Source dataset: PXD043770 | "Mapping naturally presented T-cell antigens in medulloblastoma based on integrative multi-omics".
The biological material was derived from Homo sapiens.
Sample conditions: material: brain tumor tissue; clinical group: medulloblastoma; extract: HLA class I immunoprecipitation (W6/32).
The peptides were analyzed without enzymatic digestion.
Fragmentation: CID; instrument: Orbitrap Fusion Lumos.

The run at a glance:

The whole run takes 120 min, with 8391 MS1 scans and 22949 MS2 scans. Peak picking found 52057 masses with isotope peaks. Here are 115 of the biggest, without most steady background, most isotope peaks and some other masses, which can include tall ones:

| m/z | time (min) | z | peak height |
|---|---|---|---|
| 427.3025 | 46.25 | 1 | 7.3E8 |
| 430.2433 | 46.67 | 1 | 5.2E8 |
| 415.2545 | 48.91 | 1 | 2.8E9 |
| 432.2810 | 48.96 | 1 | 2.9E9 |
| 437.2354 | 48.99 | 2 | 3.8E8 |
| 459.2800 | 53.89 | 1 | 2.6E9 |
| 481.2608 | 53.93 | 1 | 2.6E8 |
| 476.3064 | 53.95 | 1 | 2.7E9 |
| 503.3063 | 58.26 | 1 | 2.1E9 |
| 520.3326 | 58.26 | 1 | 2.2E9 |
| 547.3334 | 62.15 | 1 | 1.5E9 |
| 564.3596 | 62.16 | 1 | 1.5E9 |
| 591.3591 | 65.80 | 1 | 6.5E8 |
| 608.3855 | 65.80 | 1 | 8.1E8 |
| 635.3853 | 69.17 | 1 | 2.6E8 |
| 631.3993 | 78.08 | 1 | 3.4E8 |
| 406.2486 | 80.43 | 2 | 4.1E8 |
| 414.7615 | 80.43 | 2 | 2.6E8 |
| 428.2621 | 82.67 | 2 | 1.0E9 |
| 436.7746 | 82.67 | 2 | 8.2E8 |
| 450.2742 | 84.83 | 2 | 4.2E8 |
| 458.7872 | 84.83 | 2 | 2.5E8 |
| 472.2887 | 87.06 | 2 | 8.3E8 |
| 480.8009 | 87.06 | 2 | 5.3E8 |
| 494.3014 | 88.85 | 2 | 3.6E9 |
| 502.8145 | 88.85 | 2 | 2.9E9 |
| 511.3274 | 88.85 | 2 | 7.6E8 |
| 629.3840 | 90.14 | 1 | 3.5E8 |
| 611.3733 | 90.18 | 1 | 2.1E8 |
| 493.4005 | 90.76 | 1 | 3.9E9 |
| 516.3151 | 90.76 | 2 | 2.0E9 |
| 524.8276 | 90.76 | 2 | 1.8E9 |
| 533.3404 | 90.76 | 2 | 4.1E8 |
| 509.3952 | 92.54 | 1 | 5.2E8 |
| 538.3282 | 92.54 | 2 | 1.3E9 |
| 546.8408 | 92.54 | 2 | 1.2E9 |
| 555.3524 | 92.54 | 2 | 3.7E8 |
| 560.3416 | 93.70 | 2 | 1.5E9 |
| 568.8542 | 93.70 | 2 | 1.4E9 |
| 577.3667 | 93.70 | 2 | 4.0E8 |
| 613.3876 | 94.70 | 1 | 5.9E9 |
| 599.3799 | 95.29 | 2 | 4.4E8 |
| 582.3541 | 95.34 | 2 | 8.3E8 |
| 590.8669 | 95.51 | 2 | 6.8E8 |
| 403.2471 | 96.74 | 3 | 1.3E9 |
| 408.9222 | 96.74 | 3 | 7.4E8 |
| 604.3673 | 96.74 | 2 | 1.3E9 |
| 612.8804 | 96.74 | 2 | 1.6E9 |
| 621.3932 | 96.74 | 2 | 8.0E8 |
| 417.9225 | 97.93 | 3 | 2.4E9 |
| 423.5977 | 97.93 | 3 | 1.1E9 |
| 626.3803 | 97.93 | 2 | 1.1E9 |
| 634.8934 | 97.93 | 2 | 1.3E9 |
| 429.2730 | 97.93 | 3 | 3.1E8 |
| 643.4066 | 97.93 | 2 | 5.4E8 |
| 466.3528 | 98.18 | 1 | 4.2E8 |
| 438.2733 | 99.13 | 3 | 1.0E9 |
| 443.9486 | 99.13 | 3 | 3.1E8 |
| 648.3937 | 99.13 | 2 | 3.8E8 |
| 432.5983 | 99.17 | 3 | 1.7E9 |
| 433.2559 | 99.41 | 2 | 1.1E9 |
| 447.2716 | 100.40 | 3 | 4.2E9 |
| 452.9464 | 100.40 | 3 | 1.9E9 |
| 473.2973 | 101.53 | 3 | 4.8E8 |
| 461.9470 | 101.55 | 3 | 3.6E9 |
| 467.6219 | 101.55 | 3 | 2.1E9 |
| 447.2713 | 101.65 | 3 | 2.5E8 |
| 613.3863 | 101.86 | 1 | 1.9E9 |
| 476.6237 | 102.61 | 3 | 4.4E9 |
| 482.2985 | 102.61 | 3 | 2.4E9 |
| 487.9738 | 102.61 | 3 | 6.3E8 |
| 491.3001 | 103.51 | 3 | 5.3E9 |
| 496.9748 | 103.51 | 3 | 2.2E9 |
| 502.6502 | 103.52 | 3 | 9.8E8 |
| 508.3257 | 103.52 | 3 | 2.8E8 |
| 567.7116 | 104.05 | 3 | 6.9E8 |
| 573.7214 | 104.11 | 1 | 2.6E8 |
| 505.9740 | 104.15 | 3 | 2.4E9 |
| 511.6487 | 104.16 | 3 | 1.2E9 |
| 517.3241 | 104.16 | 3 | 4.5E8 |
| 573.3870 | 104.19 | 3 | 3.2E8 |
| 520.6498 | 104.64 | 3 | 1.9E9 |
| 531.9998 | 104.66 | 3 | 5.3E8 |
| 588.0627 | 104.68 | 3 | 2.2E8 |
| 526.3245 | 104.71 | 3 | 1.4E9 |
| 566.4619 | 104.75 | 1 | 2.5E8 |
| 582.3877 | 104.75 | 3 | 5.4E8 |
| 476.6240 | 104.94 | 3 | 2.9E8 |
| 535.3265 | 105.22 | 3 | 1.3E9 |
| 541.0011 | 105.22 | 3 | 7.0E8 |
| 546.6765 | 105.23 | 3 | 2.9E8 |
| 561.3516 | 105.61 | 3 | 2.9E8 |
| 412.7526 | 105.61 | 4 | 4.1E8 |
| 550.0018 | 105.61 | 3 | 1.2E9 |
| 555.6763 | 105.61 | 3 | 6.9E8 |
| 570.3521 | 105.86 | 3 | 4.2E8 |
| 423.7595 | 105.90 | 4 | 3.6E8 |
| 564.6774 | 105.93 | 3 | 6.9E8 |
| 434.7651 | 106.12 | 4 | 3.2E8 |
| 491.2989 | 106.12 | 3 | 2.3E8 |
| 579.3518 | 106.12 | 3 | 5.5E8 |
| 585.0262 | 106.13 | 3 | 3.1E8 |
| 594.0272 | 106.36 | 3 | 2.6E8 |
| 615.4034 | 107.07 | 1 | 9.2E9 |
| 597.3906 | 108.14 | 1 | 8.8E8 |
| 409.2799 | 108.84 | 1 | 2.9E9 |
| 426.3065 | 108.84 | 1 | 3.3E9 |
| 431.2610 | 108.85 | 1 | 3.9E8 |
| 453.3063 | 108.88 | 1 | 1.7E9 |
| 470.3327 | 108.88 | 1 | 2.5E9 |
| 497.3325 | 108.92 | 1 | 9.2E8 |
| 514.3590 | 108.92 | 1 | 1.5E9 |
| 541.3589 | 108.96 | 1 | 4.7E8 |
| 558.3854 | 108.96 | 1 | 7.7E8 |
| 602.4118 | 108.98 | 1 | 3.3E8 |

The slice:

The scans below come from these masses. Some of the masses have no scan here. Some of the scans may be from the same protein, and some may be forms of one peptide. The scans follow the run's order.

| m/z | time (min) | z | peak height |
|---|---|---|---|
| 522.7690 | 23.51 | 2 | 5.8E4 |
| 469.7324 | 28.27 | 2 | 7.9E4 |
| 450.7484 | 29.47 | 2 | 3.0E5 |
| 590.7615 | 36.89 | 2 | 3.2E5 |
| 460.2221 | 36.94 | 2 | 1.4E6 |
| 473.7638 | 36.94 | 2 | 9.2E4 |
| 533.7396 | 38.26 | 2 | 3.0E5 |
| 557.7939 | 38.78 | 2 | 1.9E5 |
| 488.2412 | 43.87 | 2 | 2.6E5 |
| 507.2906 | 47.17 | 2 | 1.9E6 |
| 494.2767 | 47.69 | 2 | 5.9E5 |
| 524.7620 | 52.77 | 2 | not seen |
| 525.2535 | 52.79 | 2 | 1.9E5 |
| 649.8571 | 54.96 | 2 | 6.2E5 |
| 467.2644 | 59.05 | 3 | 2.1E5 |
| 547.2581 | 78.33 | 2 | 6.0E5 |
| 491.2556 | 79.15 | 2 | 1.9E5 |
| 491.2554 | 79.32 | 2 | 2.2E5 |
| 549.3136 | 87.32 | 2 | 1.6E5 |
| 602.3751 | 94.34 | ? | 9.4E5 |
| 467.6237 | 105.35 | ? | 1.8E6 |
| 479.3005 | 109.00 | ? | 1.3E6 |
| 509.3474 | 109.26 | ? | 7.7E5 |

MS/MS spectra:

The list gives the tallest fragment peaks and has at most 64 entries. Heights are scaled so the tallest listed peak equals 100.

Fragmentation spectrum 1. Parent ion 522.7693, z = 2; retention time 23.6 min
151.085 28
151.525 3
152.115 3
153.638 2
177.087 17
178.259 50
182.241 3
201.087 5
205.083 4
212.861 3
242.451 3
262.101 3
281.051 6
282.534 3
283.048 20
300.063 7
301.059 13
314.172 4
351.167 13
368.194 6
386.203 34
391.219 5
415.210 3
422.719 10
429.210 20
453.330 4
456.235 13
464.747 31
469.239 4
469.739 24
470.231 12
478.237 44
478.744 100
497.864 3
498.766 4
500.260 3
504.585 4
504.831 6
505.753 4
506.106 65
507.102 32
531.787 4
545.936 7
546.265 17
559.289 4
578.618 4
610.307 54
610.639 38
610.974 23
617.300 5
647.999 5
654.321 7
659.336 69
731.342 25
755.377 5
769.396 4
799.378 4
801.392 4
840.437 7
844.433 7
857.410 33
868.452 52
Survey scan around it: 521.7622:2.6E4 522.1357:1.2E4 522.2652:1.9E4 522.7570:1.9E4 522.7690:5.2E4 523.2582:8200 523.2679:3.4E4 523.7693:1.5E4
Peptide call: KEQPGNTISA - 0.90
Assigned peaks:
ion	m/z
y2 +SA	177.087
y4 +TI	391.219
y7 +PGN	659.336
b3 +KEQ	386.203
b6 +PGN	654.321
b8 +TI	868.452
b3-H2O	368.194
b9-H2O++	469.239

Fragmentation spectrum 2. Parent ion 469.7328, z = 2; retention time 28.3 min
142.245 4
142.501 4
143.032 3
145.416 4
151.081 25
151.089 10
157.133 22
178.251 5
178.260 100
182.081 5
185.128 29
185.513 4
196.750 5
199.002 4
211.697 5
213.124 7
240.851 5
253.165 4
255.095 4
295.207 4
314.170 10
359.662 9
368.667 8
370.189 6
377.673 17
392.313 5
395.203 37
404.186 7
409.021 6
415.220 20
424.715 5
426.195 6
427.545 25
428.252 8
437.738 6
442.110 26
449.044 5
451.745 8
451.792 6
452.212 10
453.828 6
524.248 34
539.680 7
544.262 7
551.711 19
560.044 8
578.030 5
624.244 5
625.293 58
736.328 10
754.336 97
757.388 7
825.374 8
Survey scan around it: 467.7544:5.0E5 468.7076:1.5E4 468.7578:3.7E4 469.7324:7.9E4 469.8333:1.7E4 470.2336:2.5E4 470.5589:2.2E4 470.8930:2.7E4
Peptide call: LAETEGRY - 0.99
Assigned peaks:
ion	m/z
y1 +Y	182.081
y3 +GR	395.203
y4 +E	524.248
y5 +T	625.293
y6 +E	754.336
y6++	377.673
y7 +A	825.374
b2 +LA	185.128
b3 +E	314.170
b4 +T	415.220
b5 +E	544.262
b7 +GR	757.388
y6-H2O	736.328
y6-H2O++	368.667
y7-H2O++	404.186
b7-H2O++	370.189
a2	157.133

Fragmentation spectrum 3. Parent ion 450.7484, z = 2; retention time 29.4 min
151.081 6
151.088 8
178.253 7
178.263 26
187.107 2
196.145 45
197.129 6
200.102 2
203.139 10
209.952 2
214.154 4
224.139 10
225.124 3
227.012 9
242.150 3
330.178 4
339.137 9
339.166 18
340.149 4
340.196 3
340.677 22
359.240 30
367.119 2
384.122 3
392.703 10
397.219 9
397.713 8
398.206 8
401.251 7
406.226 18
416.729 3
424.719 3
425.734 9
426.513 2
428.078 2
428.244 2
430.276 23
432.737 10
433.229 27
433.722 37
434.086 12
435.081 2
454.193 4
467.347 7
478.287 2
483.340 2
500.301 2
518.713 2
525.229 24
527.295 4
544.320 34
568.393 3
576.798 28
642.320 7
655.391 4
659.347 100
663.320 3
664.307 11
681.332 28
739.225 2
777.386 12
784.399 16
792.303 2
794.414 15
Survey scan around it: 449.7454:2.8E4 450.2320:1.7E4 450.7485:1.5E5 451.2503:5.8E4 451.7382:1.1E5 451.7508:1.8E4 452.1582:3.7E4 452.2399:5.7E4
Peptide call: QIDNARLA - 0.99
Assigned peaks:
ion	m/z
y2 +LA	203.139
y3 +R	359.240
y4 +A	430.276
y5 +N	544.320
y6 +D	659.347
y6++	330.178
b2 +QI	242.150
b7++	406.226
y5-NH3	527.295
y6-NH3	642.320
b2-H2O	224.139
b2-NH3	225.124
b3-H2O	339.166
b3-NH3	340.149
b4-NH3	454.193
b5-NH3	525.229
b6-NH3	681.332
b6-H2O++	340.677
b7-NH3	794.414
b7-H2O++	397.219
b7-NH3++	397.713
a2	214.154

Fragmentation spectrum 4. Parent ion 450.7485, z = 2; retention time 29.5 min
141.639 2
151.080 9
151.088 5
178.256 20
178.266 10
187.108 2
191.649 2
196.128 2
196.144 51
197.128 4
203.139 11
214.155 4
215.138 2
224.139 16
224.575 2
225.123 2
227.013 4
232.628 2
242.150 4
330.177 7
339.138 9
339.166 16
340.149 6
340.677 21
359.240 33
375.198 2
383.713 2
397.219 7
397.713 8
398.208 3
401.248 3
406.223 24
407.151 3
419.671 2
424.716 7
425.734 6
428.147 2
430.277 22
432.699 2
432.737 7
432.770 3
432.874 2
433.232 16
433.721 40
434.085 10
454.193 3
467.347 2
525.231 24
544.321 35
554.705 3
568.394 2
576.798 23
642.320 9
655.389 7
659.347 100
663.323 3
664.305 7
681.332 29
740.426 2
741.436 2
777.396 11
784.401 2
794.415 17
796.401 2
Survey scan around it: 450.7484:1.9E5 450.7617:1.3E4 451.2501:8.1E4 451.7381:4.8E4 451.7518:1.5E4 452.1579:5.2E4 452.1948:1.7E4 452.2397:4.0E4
The same precursor as scan 3 and at about the same time. Shared peaks include scan 3's b2, b7++, y2, y3, y4, y5, y6 and y6++.
Peptide call: QIDNARLA - 0.99
Assigned peaks:
ion	m/z
y2 +LA	203.139
y3 +R	359.240
y4 +A	430.277
y5 +N	544.321
y6 +D	659.347
y6++	330.177
b2 +QI	242.150
b7++	406.223
y6-NH3	642.320
b2-H2O	224.139
b2-NH3	225.123
b3-H2O	339.166
b3-NH3	340.149
b4-NH3	454.193
b5-NH3	525.231
b6-NH3	681.332
b6-H2O++	340.677
b7-NH3	794.415
b7-H2O++	397.219
b7-NH3++	397.713
a2	214.155

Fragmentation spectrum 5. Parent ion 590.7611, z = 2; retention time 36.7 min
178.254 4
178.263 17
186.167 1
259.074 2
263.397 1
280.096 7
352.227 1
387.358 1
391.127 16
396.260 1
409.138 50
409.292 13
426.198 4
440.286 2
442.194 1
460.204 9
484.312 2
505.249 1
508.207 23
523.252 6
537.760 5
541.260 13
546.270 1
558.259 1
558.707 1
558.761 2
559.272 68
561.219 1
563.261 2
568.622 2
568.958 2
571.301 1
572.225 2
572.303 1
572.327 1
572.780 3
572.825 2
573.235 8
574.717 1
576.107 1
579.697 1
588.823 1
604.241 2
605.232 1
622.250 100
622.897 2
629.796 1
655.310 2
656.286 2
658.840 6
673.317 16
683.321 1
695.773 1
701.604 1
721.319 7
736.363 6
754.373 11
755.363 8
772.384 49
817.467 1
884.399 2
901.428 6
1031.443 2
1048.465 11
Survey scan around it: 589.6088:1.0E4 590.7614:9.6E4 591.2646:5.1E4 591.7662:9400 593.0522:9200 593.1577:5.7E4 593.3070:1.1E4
Peptide call: VSTGDVNVEM[Oxidation]N - 0.99
Assigned peaks:
ion	m/z
y2 +M[Oxidation]N	280.096
y3 +E	409.138
y4 +V	508.207
y5 +N	622.250
y6 +V	721.319
b5	460.204
b6 +V	559.272
b7 +N	673.317
b8 +V	772.384
b9 +E	901.428
b10 +M[Oxidation]	1048.465
y3-H2O	391.127
y5-H2O	604.241
b5-H2O	442.194
b6-H2O	541.260
b7-H2O	655.310
b7-NH3	656.286
b8-H2O	754.373
b8-NH3	755.363
b9-NH3	884.399
b10-NH3	1031.443
precursor-CH4SO++	558.761

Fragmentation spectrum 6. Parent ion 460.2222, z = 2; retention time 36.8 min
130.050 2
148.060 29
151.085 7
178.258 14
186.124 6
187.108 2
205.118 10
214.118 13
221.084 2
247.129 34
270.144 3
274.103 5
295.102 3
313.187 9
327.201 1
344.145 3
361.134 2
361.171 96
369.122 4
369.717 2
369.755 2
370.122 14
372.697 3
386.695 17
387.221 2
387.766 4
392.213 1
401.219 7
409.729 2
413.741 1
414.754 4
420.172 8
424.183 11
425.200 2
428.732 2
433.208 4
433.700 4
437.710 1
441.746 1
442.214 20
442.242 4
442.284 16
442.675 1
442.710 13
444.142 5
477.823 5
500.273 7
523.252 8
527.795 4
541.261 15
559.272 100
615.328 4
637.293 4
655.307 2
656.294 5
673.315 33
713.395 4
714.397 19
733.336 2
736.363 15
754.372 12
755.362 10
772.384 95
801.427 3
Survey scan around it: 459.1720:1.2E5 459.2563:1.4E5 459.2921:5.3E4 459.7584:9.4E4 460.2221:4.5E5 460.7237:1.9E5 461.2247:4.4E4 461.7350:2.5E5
Relative to scan 5, the neutral mass is about 261.08 Da lighter. Recurring here: that scan's b6, b7 and b8. Moved by the same mass: scan 5's y3 to 148.060 (y1 here), y4 to 247.129 (y2 here), y5 to 361.171 (y3 here).
Peptide call: VSTGDVNVE - 0.95
Assigned peaks:
ion	m/z
y1 +E	148.060
y2 +V	247.129
y3 +N	361.171
y7	733.336
b2 +VS	187.108
b6	559.272
b7 +N	673.315
b8 +V	772.384
y1-H2O	130.050
y3-NH3	344.145
b3-H2O	270.144
b6-H2O	541.261
b7-H2O	655.307
b7-NH3	656.294
b8-H2O	754.372
b8-NH3	755.362
int VN-CO	186.124
int VN	214.118
int TGD	274.103
int VNV	313.187
int STGD	361.134

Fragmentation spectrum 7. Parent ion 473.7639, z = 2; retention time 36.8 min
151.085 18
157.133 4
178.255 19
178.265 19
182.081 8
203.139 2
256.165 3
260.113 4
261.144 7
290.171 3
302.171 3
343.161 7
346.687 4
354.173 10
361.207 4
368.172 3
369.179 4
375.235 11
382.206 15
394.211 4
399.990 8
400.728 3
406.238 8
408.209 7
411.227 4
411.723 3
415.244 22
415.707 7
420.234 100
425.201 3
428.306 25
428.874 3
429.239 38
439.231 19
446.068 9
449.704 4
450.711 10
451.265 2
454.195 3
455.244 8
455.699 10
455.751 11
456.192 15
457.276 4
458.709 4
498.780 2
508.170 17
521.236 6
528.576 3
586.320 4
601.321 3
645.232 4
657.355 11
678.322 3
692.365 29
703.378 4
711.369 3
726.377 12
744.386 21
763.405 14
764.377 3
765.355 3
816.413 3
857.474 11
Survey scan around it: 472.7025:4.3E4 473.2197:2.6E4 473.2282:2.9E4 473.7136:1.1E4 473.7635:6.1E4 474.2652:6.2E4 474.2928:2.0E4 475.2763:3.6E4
Peptide call: KQSLEASLA - 0.99
Assigned peaks:
ion	m/z
y2 +LA	203.139
y3 +S	290.171
y4 +A	361.207
b4	457.276
b5 +E	586.320
b6 +A	657.355
b7 +S	744.386
b8 +L	857.474
b8++	429.239
b7-H2O	726.377
b8-H2O++	420.234

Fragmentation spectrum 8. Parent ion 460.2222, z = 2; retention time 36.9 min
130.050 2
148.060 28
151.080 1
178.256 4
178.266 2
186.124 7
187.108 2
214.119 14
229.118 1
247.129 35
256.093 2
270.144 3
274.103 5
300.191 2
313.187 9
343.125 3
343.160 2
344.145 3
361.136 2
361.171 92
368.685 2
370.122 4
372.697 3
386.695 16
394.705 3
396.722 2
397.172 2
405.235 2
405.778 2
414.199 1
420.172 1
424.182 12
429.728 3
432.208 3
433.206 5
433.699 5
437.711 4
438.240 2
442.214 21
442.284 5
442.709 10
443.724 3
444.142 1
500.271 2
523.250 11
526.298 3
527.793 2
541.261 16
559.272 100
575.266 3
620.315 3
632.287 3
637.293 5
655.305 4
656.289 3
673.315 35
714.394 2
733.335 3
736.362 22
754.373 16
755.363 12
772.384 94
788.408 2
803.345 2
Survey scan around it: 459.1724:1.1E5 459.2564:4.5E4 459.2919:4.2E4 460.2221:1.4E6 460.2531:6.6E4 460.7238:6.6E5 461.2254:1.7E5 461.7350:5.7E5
Same precursor as scan 6 and at about the same time. Recurring here: scan 6's b2, b6, b7, b8, y1, y2, y3 and y7.
Peptide call: VSTGDVNVE - 0.99
Assigned peaks:
ion	m/z
y1 +E	148.060
y2 +V	247.129
y3 +N	361.171
y5 +DV	575.266
y6 +G	632.287
y7 +T	733.335
b2 +VS	187.108
b6	559.272
b7 +N	673.315
b8 +V	772.384
y1-H2O	130.050
y2-H2O	229.118
y3-H2O	343.160
y3-NH3	344.145
y8-NH3	803.345
b3-H2O	270.144
b6-H2O	541.261
b7-H2O	655.305
b7-NH3	656.289
b8-H2O	754.373
b8-NH3	755.363
int VN-CO	186.124
int VN	214.119
int TGD-H2O	256.093
int TGD	274.103
int VNV	313.187
int STGD	361.136

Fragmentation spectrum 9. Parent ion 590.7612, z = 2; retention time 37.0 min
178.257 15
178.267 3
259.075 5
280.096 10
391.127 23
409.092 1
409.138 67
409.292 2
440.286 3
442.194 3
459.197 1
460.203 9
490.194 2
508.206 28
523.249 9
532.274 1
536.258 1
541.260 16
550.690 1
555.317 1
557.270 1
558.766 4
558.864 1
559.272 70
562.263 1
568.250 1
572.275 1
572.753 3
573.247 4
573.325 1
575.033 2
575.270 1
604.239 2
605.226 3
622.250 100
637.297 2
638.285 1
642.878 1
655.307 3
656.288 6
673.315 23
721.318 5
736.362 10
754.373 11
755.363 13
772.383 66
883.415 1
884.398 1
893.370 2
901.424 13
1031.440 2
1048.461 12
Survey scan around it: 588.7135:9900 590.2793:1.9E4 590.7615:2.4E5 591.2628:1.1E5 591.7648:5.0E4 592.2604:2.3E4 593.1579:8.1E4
Same precursor as scan 5 and at about the same time. Shared peaks include that scan's b8, b9, b10, y2, y3, y4, y5 and y6.
Peptide call: VSTGDVNVEM[Oxidation]N - 0.99
Assigned peaks:
ion	m/z
y2 +M[Oxidation]N	280.096
y3 +E	409.138
y4 +V	508.206
y5 +N	622.250
y6 +V	721.318
y8 +GD	893.370
b5	460.203
b6 +V	559.272
b7 +N	673.315
b8 +V	772.383
b9 +E	901.424
b10 +M[Oxidation]	1048.461
y3-H2O	391.127
y4-H2O	490.194
y5-H2O	604.239
y5-NH3	605.226
b5-H2O	442.194
b6-H2O	541.260
b7-H2O	655.307
b7-NH3	656.288
b8-H2O	754.373
b8-NH3	755.363
b9-H2O	883.415
b9-NH3	884.398
b10-NH3	1031.440

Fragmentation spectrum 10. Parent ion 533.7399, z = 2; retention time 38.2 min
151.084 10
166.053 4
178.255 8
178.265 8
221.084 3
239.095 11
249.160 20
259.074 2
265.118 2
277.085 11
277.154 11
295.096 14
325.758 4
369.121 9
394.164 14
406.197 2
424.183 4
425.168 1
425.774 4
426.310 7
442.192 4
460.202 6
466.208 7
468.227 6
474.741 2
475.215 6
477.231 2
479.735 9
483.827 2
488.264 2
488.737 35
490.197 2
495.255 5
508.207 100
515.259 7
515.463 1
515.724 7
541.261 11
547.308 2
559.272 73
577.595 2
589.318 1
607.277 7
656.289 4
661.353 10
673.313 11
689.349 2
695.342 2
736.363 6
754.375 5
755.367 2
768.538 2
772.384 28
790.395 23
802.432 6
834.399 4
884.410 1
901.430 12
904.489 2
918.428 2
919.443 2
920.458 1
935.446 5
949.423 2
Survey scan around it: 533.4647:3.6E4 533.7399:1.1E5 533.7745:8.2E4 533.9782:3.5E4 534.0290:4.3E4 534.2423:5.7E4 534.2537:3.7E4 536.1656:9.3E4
Relative to scan 5, the neutral mass is about 114.04 Da lighter. The peaks in common include that scan's b5, b6, b7, b8 and b9. Shifted by that mass: that scan's y2 to 166.053 (y1 here), y3 to 295.096 (y2 here), y4 to 394.164 (y3 here), y5 to 508.207 (y4 here), y6 to 607.277 (y5 here).
Peptide call: VSTGDVNVEM[Oxidation] - 0.99
Assigned peaks:
ion	m/z
y1 +M[Oxidation]	166.053
y2 +E	295.096
y3 +V	394.164
y4 +N	508.207
y5 +V	607.277
b5	460.202
b6 +V	559.272
b7 +N	673.313
b8 +V	772.384
b9 +E	901.430
y2-H2O	277.085
y4-H2O	490.197
b5-H2O	442.192
b6-H2O	541.261
b7-NH3	656.289
b8-H2O	754.375
Probable second peptide in the scan: YLENGKETL/2 at m/z 533.77, with b2 277.154, b3 406.197, y5 547.308, y6 661.353, y7 790.395, b7 834.399, b8 935.446

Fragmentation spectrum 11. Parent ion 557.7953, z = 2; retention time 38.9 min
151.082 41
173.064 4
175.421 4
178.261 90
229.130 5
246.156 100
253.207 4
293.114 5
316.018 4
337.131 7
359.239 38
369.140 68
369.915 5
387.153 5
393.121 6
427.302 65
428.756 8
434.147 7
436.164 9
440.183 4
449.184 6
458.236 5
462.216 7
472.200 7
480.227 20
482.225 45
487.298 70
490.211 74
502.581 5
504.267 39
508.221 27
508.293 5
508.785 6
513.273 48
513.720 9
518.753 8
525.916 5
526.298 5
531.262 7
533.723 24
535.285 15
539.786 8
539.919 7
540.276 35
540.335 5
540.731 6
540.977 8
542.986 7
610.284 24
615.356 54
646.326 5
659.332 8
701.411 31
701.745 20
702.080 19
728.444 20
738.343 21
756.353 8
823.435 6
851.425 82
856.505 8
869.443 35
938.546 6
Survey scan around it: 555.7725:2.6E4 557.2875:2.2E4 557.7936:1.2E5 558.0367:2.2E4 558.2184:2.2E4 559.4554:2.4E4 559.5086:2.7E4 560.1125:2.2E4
Peptide call: EEQLQQIRA - 0.99
Assigned peaks:
ion	m/z
y2 +RA	246.156
y3 +I	359.239
y4 +Q	487.298
y5 +Q	615.356
y6 +L	728.444
y7 +Q	856.505
y7++	428.756
b3 +EEQ	387.153
b6 +LQQ	756.353
b7 +I	869.443
b8++ +R	513.273
y2-NH3	229.130
b3-H2O	369.140
b4-H2O	482.225
b5-H2O	610.284
b6-H2O	738.343
b7-H2O	851.425
b8-H2O++	504.267

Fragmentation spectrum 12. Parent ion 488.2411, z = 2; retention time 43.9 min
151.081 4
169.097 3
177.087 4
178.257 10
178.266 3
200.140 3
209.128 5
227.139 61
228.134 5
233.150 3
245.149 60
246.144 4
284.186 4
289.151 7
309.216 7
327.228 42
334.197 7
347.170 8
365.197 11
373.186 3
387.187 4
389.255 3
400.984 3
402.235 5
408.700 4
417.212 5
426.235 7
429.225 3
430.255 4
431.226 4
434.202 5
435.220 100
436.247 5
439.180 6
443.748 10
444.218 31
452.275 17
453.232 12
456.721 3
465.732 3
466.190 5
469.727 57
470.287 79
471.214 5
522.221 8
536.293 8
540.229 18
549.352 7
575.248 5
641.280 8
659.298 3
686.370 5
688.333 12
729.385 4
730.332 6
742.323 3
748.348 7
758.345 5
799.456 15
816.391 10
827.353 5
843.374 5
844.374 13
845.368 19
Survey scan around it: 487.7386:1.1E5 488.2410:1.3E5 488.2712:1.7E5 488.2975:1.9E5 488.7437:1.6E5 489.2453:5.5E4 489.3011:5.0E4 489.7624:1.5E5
Peptide call: NLTTDNANI - 0.90
Assigned peaks:
ion	m/z
y2 +NI	246.144
y4 +NA	431.226
y7 +TTD	748.348
b2 +NL	228.134
b6	659.298
b7 +A	730.332
b8 +N	844.374
b6-H2O	641.280
b8-NH3	827.353
a2	200.140

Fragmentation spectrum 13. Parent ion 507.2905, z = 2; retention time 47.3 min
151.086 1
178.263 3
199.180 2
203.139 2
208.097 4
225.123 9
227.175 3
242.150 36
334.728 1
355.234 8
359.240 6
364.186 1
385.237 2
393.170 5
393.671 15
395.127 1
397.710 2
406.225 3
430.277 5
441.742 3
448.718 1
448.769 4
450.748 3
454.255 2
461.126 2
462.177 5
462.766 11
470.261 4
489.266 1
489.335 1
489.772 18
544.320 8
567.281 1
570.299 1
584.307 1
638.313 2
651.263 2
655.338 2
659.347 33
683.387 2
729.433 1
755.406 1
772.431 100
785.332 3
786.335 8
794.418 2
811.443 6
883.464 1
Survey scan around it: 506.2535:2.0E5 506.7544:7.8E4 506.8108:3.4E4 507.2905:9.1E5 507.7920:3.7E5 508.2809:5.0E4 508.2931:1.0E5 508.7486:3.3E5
Against scan 4, this peptide measures about 113.08 Da heavier. Shared peaks include that scan's y2, y3, y4, y5 and y6. Shifted by that mass, divided by the ion's charge: that scan's b2 to 355.234 (b3 here), b7++ to 462.766 (b8++ here).
Peptide call: LQIDNARLA - 0.99
Assigned peaks:
ion	m/z
y2 +LA	203.139
y3 +R	359.240
y4 +A	430.277
y5 +N	544.320
y6 +D	659.347
y7 +I	772.431
y8++ +Q	450.748
b2 +LQ	242.150
b3 +I	355.234
b4 +D	470.261
b5 +N	584.307
b6 +A	655.338
b7 +R	811.443
b7++	406.225
b8++ +L	462.766
y7-NH3	755.406
y8-NH3	883.464
y8-H2O++	441.742
b2-NH3	225.123
b5-NH3	567.281
b6-NH3	638.313
b7-NH3	794.418
b7-NH3++	397.710
b8-NH3++	454.255

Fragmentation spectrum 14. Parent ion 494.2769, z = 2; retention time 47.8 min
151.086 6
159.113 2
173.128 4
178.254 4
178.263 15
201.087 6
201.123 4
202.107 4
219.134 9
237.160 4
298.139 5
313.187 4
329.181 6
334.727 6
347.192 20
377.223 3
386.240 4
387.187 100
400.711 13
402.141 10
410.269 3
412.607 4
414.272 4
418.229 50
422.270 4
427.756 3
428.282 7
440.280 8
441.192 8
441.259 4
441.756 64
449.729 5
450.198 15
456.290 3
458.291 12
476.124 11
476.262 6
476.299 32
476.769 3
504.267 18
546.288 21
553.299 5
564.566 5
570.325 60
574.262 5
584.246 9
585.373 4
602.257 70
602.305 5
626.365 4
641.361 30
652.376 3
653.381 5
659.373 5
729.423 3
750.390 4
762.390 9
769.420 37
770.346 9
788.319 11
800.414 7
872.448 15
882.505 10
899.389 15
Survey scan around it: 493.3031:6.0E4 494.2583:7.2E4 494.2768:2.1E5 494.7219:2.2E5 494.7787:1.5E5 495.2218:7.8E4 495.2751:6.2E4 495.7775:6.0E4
Peptide call: LSQIQAQIS - 0.98
Assigned peaks:
ion	m/z
y2 +IS	219.134
y3 +Q	347.192
y4 +A	418.229
y5 +Q	546.288
y6 +I	659.373
b2 +LS	201.123
b3 +Q	329.181
b5 +IQ	570.325
b6 +A	641.361
b7 +Q	769.420
b8 +I	882.505
b5-NH3	553.299
a2	173.128
int IQA	313.187

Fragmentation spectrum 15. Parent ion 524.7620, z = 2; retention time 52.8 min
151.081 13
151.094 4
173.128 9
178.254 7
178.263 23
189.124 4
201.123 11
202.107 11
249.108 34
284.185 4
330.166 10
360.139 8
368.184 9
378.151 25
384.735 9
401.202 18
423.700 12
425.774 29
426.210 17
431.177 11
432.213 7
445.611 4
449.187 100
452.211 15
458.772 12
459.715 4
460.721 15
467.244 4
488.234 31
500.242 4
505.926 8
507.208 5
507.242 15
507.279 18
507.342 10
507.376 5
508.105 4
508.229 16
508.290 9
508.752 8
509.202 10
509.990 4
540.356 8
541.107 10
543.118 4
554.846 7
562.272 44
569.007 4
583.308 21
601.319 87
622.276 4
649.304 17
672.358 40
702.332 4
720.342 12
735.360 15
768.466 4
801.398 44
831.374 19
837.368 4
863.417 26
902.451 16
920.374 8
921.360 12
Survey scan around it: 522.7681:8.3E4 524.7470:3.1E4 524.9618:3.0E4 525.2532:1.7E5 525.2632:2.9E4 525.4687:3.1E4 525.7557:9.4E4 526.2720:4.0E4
Peptide call: SLEASLAETE-[Amidated] - 0.99
Assigned peaks:
ion	m/z
b2 +SL	201.123
b3 +E	330.166
b4 +A	401.202
b5 +S	488.234
b6 +L	601.319
b7 +A	672.358
b8 +E	801.398
b9 +T	902.451
b6-H2O	583.308
a2	173.128

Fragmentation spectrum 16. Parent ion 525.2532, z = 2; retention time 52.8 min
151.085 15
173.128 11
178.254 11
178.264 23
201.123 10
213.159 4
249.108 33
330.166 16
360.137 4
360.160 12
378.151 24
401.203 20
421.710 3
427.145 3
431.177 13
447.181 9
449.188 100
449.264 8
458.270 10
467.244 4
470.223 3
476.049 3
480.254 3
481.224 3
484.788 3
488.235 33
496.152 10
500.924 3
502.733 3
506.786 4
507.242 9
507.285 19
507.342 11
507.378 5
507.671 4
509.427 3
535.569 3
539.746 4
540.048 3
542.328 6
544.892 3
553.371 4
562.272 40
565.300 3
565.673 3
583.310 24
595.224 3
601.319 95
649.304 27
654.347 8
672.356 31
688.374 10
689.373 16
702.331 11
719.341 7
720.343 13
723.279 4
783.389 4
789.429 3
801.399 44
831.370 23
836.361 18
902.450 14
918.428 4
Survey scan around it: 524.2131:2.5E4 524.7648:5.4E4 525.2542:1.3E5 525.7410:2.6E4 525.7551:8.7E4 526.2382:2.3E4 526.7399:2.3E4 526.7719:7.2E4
Relative to scan 15, the neutral mass is about 0.98 Da heavier. Shared peaks include that scan's b2, b3, b4, b5, b6, b7, b8 and b9.
Peptide call: SLEASLAETE - 0.99
Assigned peaks:
ion	m/z
y2 +TE	249.108
y3 +E	378.151
y4 +A	449.188
y5 +L	562.272
y6 +S	649.304
y7 +A	720.343
b2 +SL	201.123
b3 +E	330.166
b4 +A	401.203
b5 +S	488.235
b6 +L	601.319
b7 +A	672.356
b8 +E	801.399
b9 +T	902.450
y3-H2O	360.137
y4-H2O	431.177
y7-H2O	702.331
y8-H2O	831.370
b5-H2O	470.223
b6-H2O	583.310
b7-H2O	654.347
b8-H2O	783.389
a2	173.128

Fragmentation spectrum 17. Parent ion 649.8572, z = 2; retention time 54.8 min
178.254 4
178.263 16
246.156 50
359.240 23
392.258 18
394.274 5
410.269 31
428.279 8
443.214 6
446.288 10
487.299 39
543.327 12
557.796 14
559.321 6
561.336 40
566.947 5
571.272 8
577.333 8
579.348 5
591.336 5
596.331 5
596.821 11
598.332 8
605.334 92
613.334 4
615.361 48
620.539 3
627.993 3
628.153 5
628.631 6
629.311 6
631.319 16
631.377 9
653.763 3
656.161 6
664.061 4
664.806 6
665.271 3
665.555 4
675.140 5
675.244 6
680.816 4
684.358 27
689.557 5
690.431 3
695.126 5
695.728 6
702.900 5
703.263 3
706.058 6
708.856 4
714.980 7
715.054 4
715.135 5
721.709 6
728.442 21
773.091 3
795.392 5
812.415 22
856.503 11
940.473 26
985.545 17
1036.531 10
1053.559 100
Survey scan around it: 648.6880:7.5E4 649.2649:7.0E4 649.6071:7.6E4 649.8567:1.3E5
Compared with scan 11, this peptide measures about 184.12 Da heavier. Shared peaks include that scan's y2, y3, y4, y5, y6 and y7. Shifted by that mass, divided by the ion's charge: that scan's b3 to 571.272 (b5 here), b6 to 940.473 (b8 here), b7 to 1053.559 (b9 here), b8++ to 605.334 (b10++ here).
Peptide call: ALEEQLQQIRA - 0.99
Assigned peaks:
ion	m/z
y2 +RA	246.156
y3 +I	359.240
y4 +Q	487.299
y5 +Q	615.361
y6 +L	728.442
y7 +Q	856.503
y8 +E	985.545
y9++ +E	557.796
b4	443.214
b5 +Q	571.272
b6 +L	684.358
b7 +Q	812.415
b8 +Q	940.473
b9 +I	1053.559
b10++ +R	605.334
y5-NH3	598.332
b7-NH3	795.392
b9-NH3	1036.531
b10-H2O++	596.331
b10-NH3++	596.821

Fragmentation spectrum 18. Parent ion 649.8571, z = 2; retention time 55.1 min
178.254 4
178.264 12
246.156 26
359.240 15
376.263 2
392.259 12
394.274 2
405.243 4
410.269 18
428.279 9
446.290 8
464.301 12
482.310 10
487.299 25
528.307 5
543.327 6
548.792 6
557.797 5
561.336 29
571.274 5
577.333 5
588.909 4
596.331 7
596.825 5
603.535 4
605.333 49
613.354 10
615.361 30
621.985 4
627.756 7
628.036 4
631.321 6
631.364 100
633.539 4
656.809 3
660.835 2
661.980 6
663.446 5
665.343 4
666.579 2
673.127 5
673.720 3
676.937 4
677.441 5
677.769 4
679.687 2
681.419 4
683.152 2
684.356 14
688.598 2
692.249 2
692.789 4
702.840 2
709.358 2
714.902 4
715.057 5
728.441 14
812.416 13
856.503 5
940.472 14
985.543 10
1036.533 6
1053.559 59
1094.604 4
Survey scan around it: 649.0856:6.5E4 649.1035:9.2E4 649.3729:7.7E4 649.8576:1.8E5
Same precursor as scan 17 and at about the same time. Recurring here: scan 17's y2, y3, y4, y5, y6, y7, y8 and y9++.
Peptide call: ALEEQLQQIRA - 0.99
Assigned peaks:
ion	m/z
y2 +RA	246.156
y3 +I	359.240
y4 +Q	487.299
y5 +Q	615.361
y6 +L	728.441
y7 +Q	856.503
y8 +E	985.543
y9++ +E	557.797
b5	571.274
b6 +L	684.356
b7 +Q	812.416
b8 +Q	940.472
b9 +I	1053.559
b10++ +R	605.333
y9-H2O++	548.792
b9-NH3	1036.533
b10-H2O++	596.331
b10-NH3++	596.825

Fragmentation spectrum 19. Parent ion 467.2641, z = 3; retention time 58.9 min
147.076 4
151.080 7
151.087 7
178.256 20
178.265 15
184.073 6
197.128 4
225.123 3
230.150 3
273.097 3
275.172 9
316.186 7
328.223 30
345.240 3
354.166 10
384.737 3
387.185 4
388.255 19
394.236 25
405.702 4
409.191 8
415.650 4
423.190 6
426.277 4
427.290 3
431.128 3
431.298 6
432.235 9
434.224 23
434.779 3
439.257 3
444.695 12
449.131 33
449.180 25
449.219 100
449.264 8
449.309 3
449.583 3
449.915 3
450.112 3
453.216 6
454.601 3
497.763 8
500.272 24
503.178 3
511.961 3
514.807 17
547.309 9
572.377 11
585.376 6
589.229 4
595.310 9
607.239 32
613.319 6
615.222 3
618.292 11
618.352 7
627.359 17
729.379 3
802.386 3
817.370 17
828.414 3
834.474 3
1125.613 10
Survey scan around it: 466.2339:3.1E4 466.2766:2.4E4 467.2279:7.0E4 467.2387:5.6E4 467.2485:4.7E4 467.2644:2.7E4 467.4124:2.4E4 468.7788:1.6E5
Peptide call: EIELQSQLALKQ - 0.99
Assigned peaks:
ion	m/z
y1 +Q	147.076
y2 +K	275.172
y3 +L	388.255
y4++ +A	230.150
y5 +L	572.377
y7++ +SQ	394.236
y9++ +LQ	514.807
b5	613.319
b7 +SQ	828.414
b10 +LAL	1125.613
b11++ +K	627.359
y8-H2O++	449.264
b2-H2O	225.123
b3-H2O	354.166
b5-H2O	595.310
b11-H2O++	618.352

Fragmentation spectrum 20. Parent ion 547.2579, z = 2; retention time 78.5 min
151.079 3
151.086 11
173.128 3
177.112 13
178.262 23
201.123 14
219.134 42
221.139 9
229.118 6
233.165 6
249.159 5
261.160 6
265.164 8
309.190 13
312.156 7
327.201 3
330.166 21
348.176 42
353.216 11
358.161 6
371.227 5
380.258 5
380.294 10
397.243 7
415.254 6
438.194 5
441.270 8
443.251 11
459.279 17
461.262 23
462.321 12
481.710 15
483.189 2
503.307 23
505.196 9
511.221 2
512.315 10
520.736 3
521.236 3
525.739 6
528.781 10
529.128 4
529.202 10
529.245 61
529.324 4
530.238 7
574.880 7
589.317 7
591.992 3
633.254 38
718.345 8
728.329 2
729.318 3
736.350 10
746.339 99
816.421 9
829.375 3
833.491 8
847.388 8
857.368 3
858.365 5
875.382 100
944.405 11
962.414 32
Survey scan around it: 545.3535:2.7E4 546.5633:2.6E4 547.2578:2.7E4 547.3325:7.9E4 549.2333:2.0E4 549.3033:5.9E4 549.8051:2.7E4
Peptide call: DLEM[Oxidation]QIESL - 0.99
Assigned peaks:
ion	m/z
y2 +SL	219.134
y3 +E	348.176
y4 +I	461.262
y5 +Q	589.317
y6 +M[Oxidation]	736.350
b2 +DL	229.118
b3 +E	358.161
b4 +M[Oxidation]	505.196
b5 +Q	633.254
b6 +I	746.339
b7 +E	875.382
b8 +S	962.414
y4-H2O	443.251
y6-H2O	718.345
y7-H2O	847.388
b6-H2O	728.329
b6-NH3	729.318
b7-H2O	857.368
b8-H2O	944.405
a2	201.123
a3	330.166

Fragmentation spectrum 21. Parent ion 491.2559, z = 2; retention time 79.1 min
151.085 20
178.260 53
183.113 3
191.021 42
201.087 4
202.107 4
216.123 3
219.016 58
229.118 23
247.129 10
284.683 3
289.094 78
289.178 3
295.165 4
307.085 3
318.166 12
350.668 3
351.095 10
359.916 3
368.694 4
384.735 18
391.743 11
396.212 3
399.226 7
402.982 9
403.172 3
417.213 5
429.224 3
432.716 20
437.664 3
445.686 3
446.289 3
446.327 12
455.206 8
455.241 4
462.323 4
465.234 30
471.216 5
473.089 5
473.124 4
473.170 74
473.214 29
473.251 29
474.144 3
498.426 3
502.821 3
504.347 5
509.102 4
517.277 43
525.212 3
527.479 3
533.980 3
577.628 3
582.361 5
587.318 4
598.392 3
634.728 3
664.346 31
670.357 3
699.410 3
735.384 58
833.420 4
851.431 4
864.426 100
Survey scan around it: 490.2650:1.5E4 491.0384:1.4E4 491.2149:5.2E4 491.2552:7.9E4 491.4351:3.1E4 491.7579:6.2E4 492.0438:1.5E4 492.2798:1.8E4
Peptide call: LQFQFAEV - 0.98
Assigned peaks:
ion	m/z
y2 +EV	247.129
y3 +A	318.166
y4 +F	465.234
b4	517.277
b5 +F	664.346
b6 +A	735.384
b7 +E	864.426
y2-H2O	229.118

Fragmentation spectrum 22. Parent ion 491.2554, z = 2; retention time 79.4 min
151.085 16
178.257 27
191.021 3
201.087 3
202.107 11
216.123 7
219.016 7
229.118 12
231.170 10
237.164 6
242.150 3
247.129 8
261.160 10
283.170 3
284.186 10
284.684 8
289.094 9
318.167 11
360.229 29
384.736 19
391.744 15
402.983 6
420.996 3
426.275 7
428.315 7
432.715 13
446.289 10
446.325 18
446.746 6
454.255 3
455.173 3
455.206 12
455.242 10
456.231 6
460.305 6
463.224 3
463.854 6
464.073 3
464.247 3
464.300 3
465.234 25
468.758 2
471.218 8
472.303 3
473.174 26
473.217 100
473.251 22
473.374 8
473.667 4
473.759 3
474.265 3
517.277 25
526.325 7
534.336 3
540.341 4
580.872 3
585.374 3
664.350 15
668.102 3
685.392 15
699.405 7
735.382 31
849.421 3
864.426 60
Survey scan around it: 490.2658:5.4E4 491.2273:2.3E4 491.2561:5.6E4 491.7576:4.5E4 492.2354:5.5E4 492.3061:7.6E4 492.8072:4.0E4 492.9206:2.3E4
The same precursor as scan 21 and at about the same time. The peaks in common include that scan's b4, b5, b6, b7, y2, y3 and y4.
Peptide call: LQFQFAEV - 0.99
Assigned peaks:
ion	m/z
y2 +EV	247.129
y3 +A	318.167
y4 +F	465.234
b2 +LQ	242.150
b4 +FQ	517.277
b5 +F	664.350
b6 +A	735.382
b7 +E	864.426
y2-H2O	229.118

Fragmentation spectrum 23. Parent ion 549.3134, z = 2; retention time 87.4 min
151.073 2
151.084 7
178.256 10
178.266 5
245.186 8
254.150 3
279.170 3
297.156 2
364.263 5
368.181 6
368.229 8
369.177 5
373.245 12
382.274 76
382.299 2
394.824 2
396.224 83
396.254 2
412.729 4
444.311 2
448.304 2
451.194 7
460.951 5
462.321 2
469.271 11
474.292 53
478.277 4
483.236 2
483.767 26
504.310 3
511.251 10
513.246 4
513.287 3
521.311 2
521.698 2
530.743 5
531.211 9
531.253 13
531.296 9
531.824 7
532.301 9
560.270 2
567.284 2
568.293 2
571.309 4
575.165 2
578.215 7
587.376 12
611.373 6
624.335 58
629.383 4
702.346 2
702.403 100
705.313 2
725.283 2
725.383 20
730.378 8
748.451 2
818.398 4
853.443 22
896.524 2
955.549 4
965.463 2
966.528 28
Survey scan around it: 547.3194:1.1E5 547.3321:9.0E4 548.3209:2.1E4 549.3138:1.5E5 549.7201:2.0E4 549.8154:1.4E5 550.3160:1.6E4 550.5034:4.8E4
Peptide call: AAPGVDLTQLL - 0.99
Assigned peaks:
ion	m/z
y2 +LL	245.186
y3 +Q	373.245
y4 +T	474.292
y5 +L	587.376
y6 +D	702.403
y9 +PGV	955.549
b4	297.156
b5 +V	396.224
b6 +D	511.251
b7 +L	624.335
b8 +T	725.383
b9 +Q	853.443
b10 +L	966.528
a5	368.229
int PGV	254.150
int PGVD	369.177

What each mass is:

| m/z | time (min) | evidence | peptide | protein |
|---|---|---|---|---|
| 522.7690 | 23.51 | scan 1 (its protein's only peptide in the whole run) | KEQPGNTISA | RTN4 (rests on one peptide) |
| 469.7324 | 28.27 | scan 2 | LAETEGRY | KRT10 (or a close relative), a contaminant |
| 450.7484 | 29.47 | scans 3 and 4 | QIDNARLA | KRT10 (or a close relative), a contaminant |
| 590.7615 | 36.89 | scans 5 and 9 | VSTGDVNVEM[Oxidation]N | KRT10 (or a close relative), a contaminant |
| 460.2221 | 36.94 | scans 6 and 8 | VSTGDVNVE | KRT10 (or a close relative), a contaminant |
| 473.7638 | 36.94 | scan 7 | KQSLEASLA | KRT10 (or a close relative), a contaminant |
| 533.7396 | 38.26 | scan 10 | VSTGDVNVEM[Oxidation] | KRT10 (or a close relative), a contaminant |
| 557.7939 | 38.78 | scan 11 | EEQLQQIRA | KRT10 (or a close relative), a contaminant |
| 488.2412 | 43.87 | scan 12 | NLTTDNANI | KRT10 (or a close relative), a contaminant |
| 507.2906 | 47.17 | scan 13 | LQIDNARLA | KRT10 (or a close relative), a contaminant |
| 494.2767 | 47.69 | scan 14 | LSQIQAQIS | KRT10 (or a close relative), a contaminant |
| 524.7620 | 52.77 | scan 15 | SLEASLAETE-[Amidated] | KRT10 (or a close relative), a contaminant |
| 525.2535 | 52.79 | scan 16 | SLEASLAETE | KRT10 (or a close relative), a contaminant |
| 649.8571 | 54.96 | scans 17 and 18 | ALEEQLQQIRA | KRT10 (or a close relative), a contaminant |
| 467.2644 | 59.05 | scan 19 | EIELQSQLALKQ | KRT10 (or a close relative), a contaminant |
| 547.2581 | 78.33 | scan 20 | DLEM[Oxidation]QIESL | KRT10 (or a close relative), a contaminant |
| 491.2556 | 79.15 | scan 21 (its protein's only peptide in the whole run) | LQFQFAEV | LRRFIP1 (rests on one peptide) |
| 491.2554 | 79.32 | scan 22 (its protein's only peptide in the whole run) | LQFQFAEV | LRRFIP1 (rests on one peptide) |
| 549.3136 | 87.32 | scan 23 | AAPGVDLTQLL | KRT10 (or a close relative), a contaminant |
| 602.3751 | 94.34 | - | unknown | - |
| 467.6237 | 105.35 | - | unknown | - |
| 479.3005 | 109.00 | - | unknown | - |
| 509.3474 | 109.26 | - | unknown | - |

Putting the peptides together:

- Scans 2, 3, 4, 5, 6, 7, 8, 9, 10, 11, 12, 13, 14, 15, 16, 17, 18, 19, 20 and 23: 15 peptides of Keratin, type I cytoskeletal 10 (KRT10, P13645), a common contaminant. These scans cover residues 212-220, 222-230, 268-276, 297-318, 376-400 and 404-423 of its 584 residues. 3 of the peptides could also come from a close relative.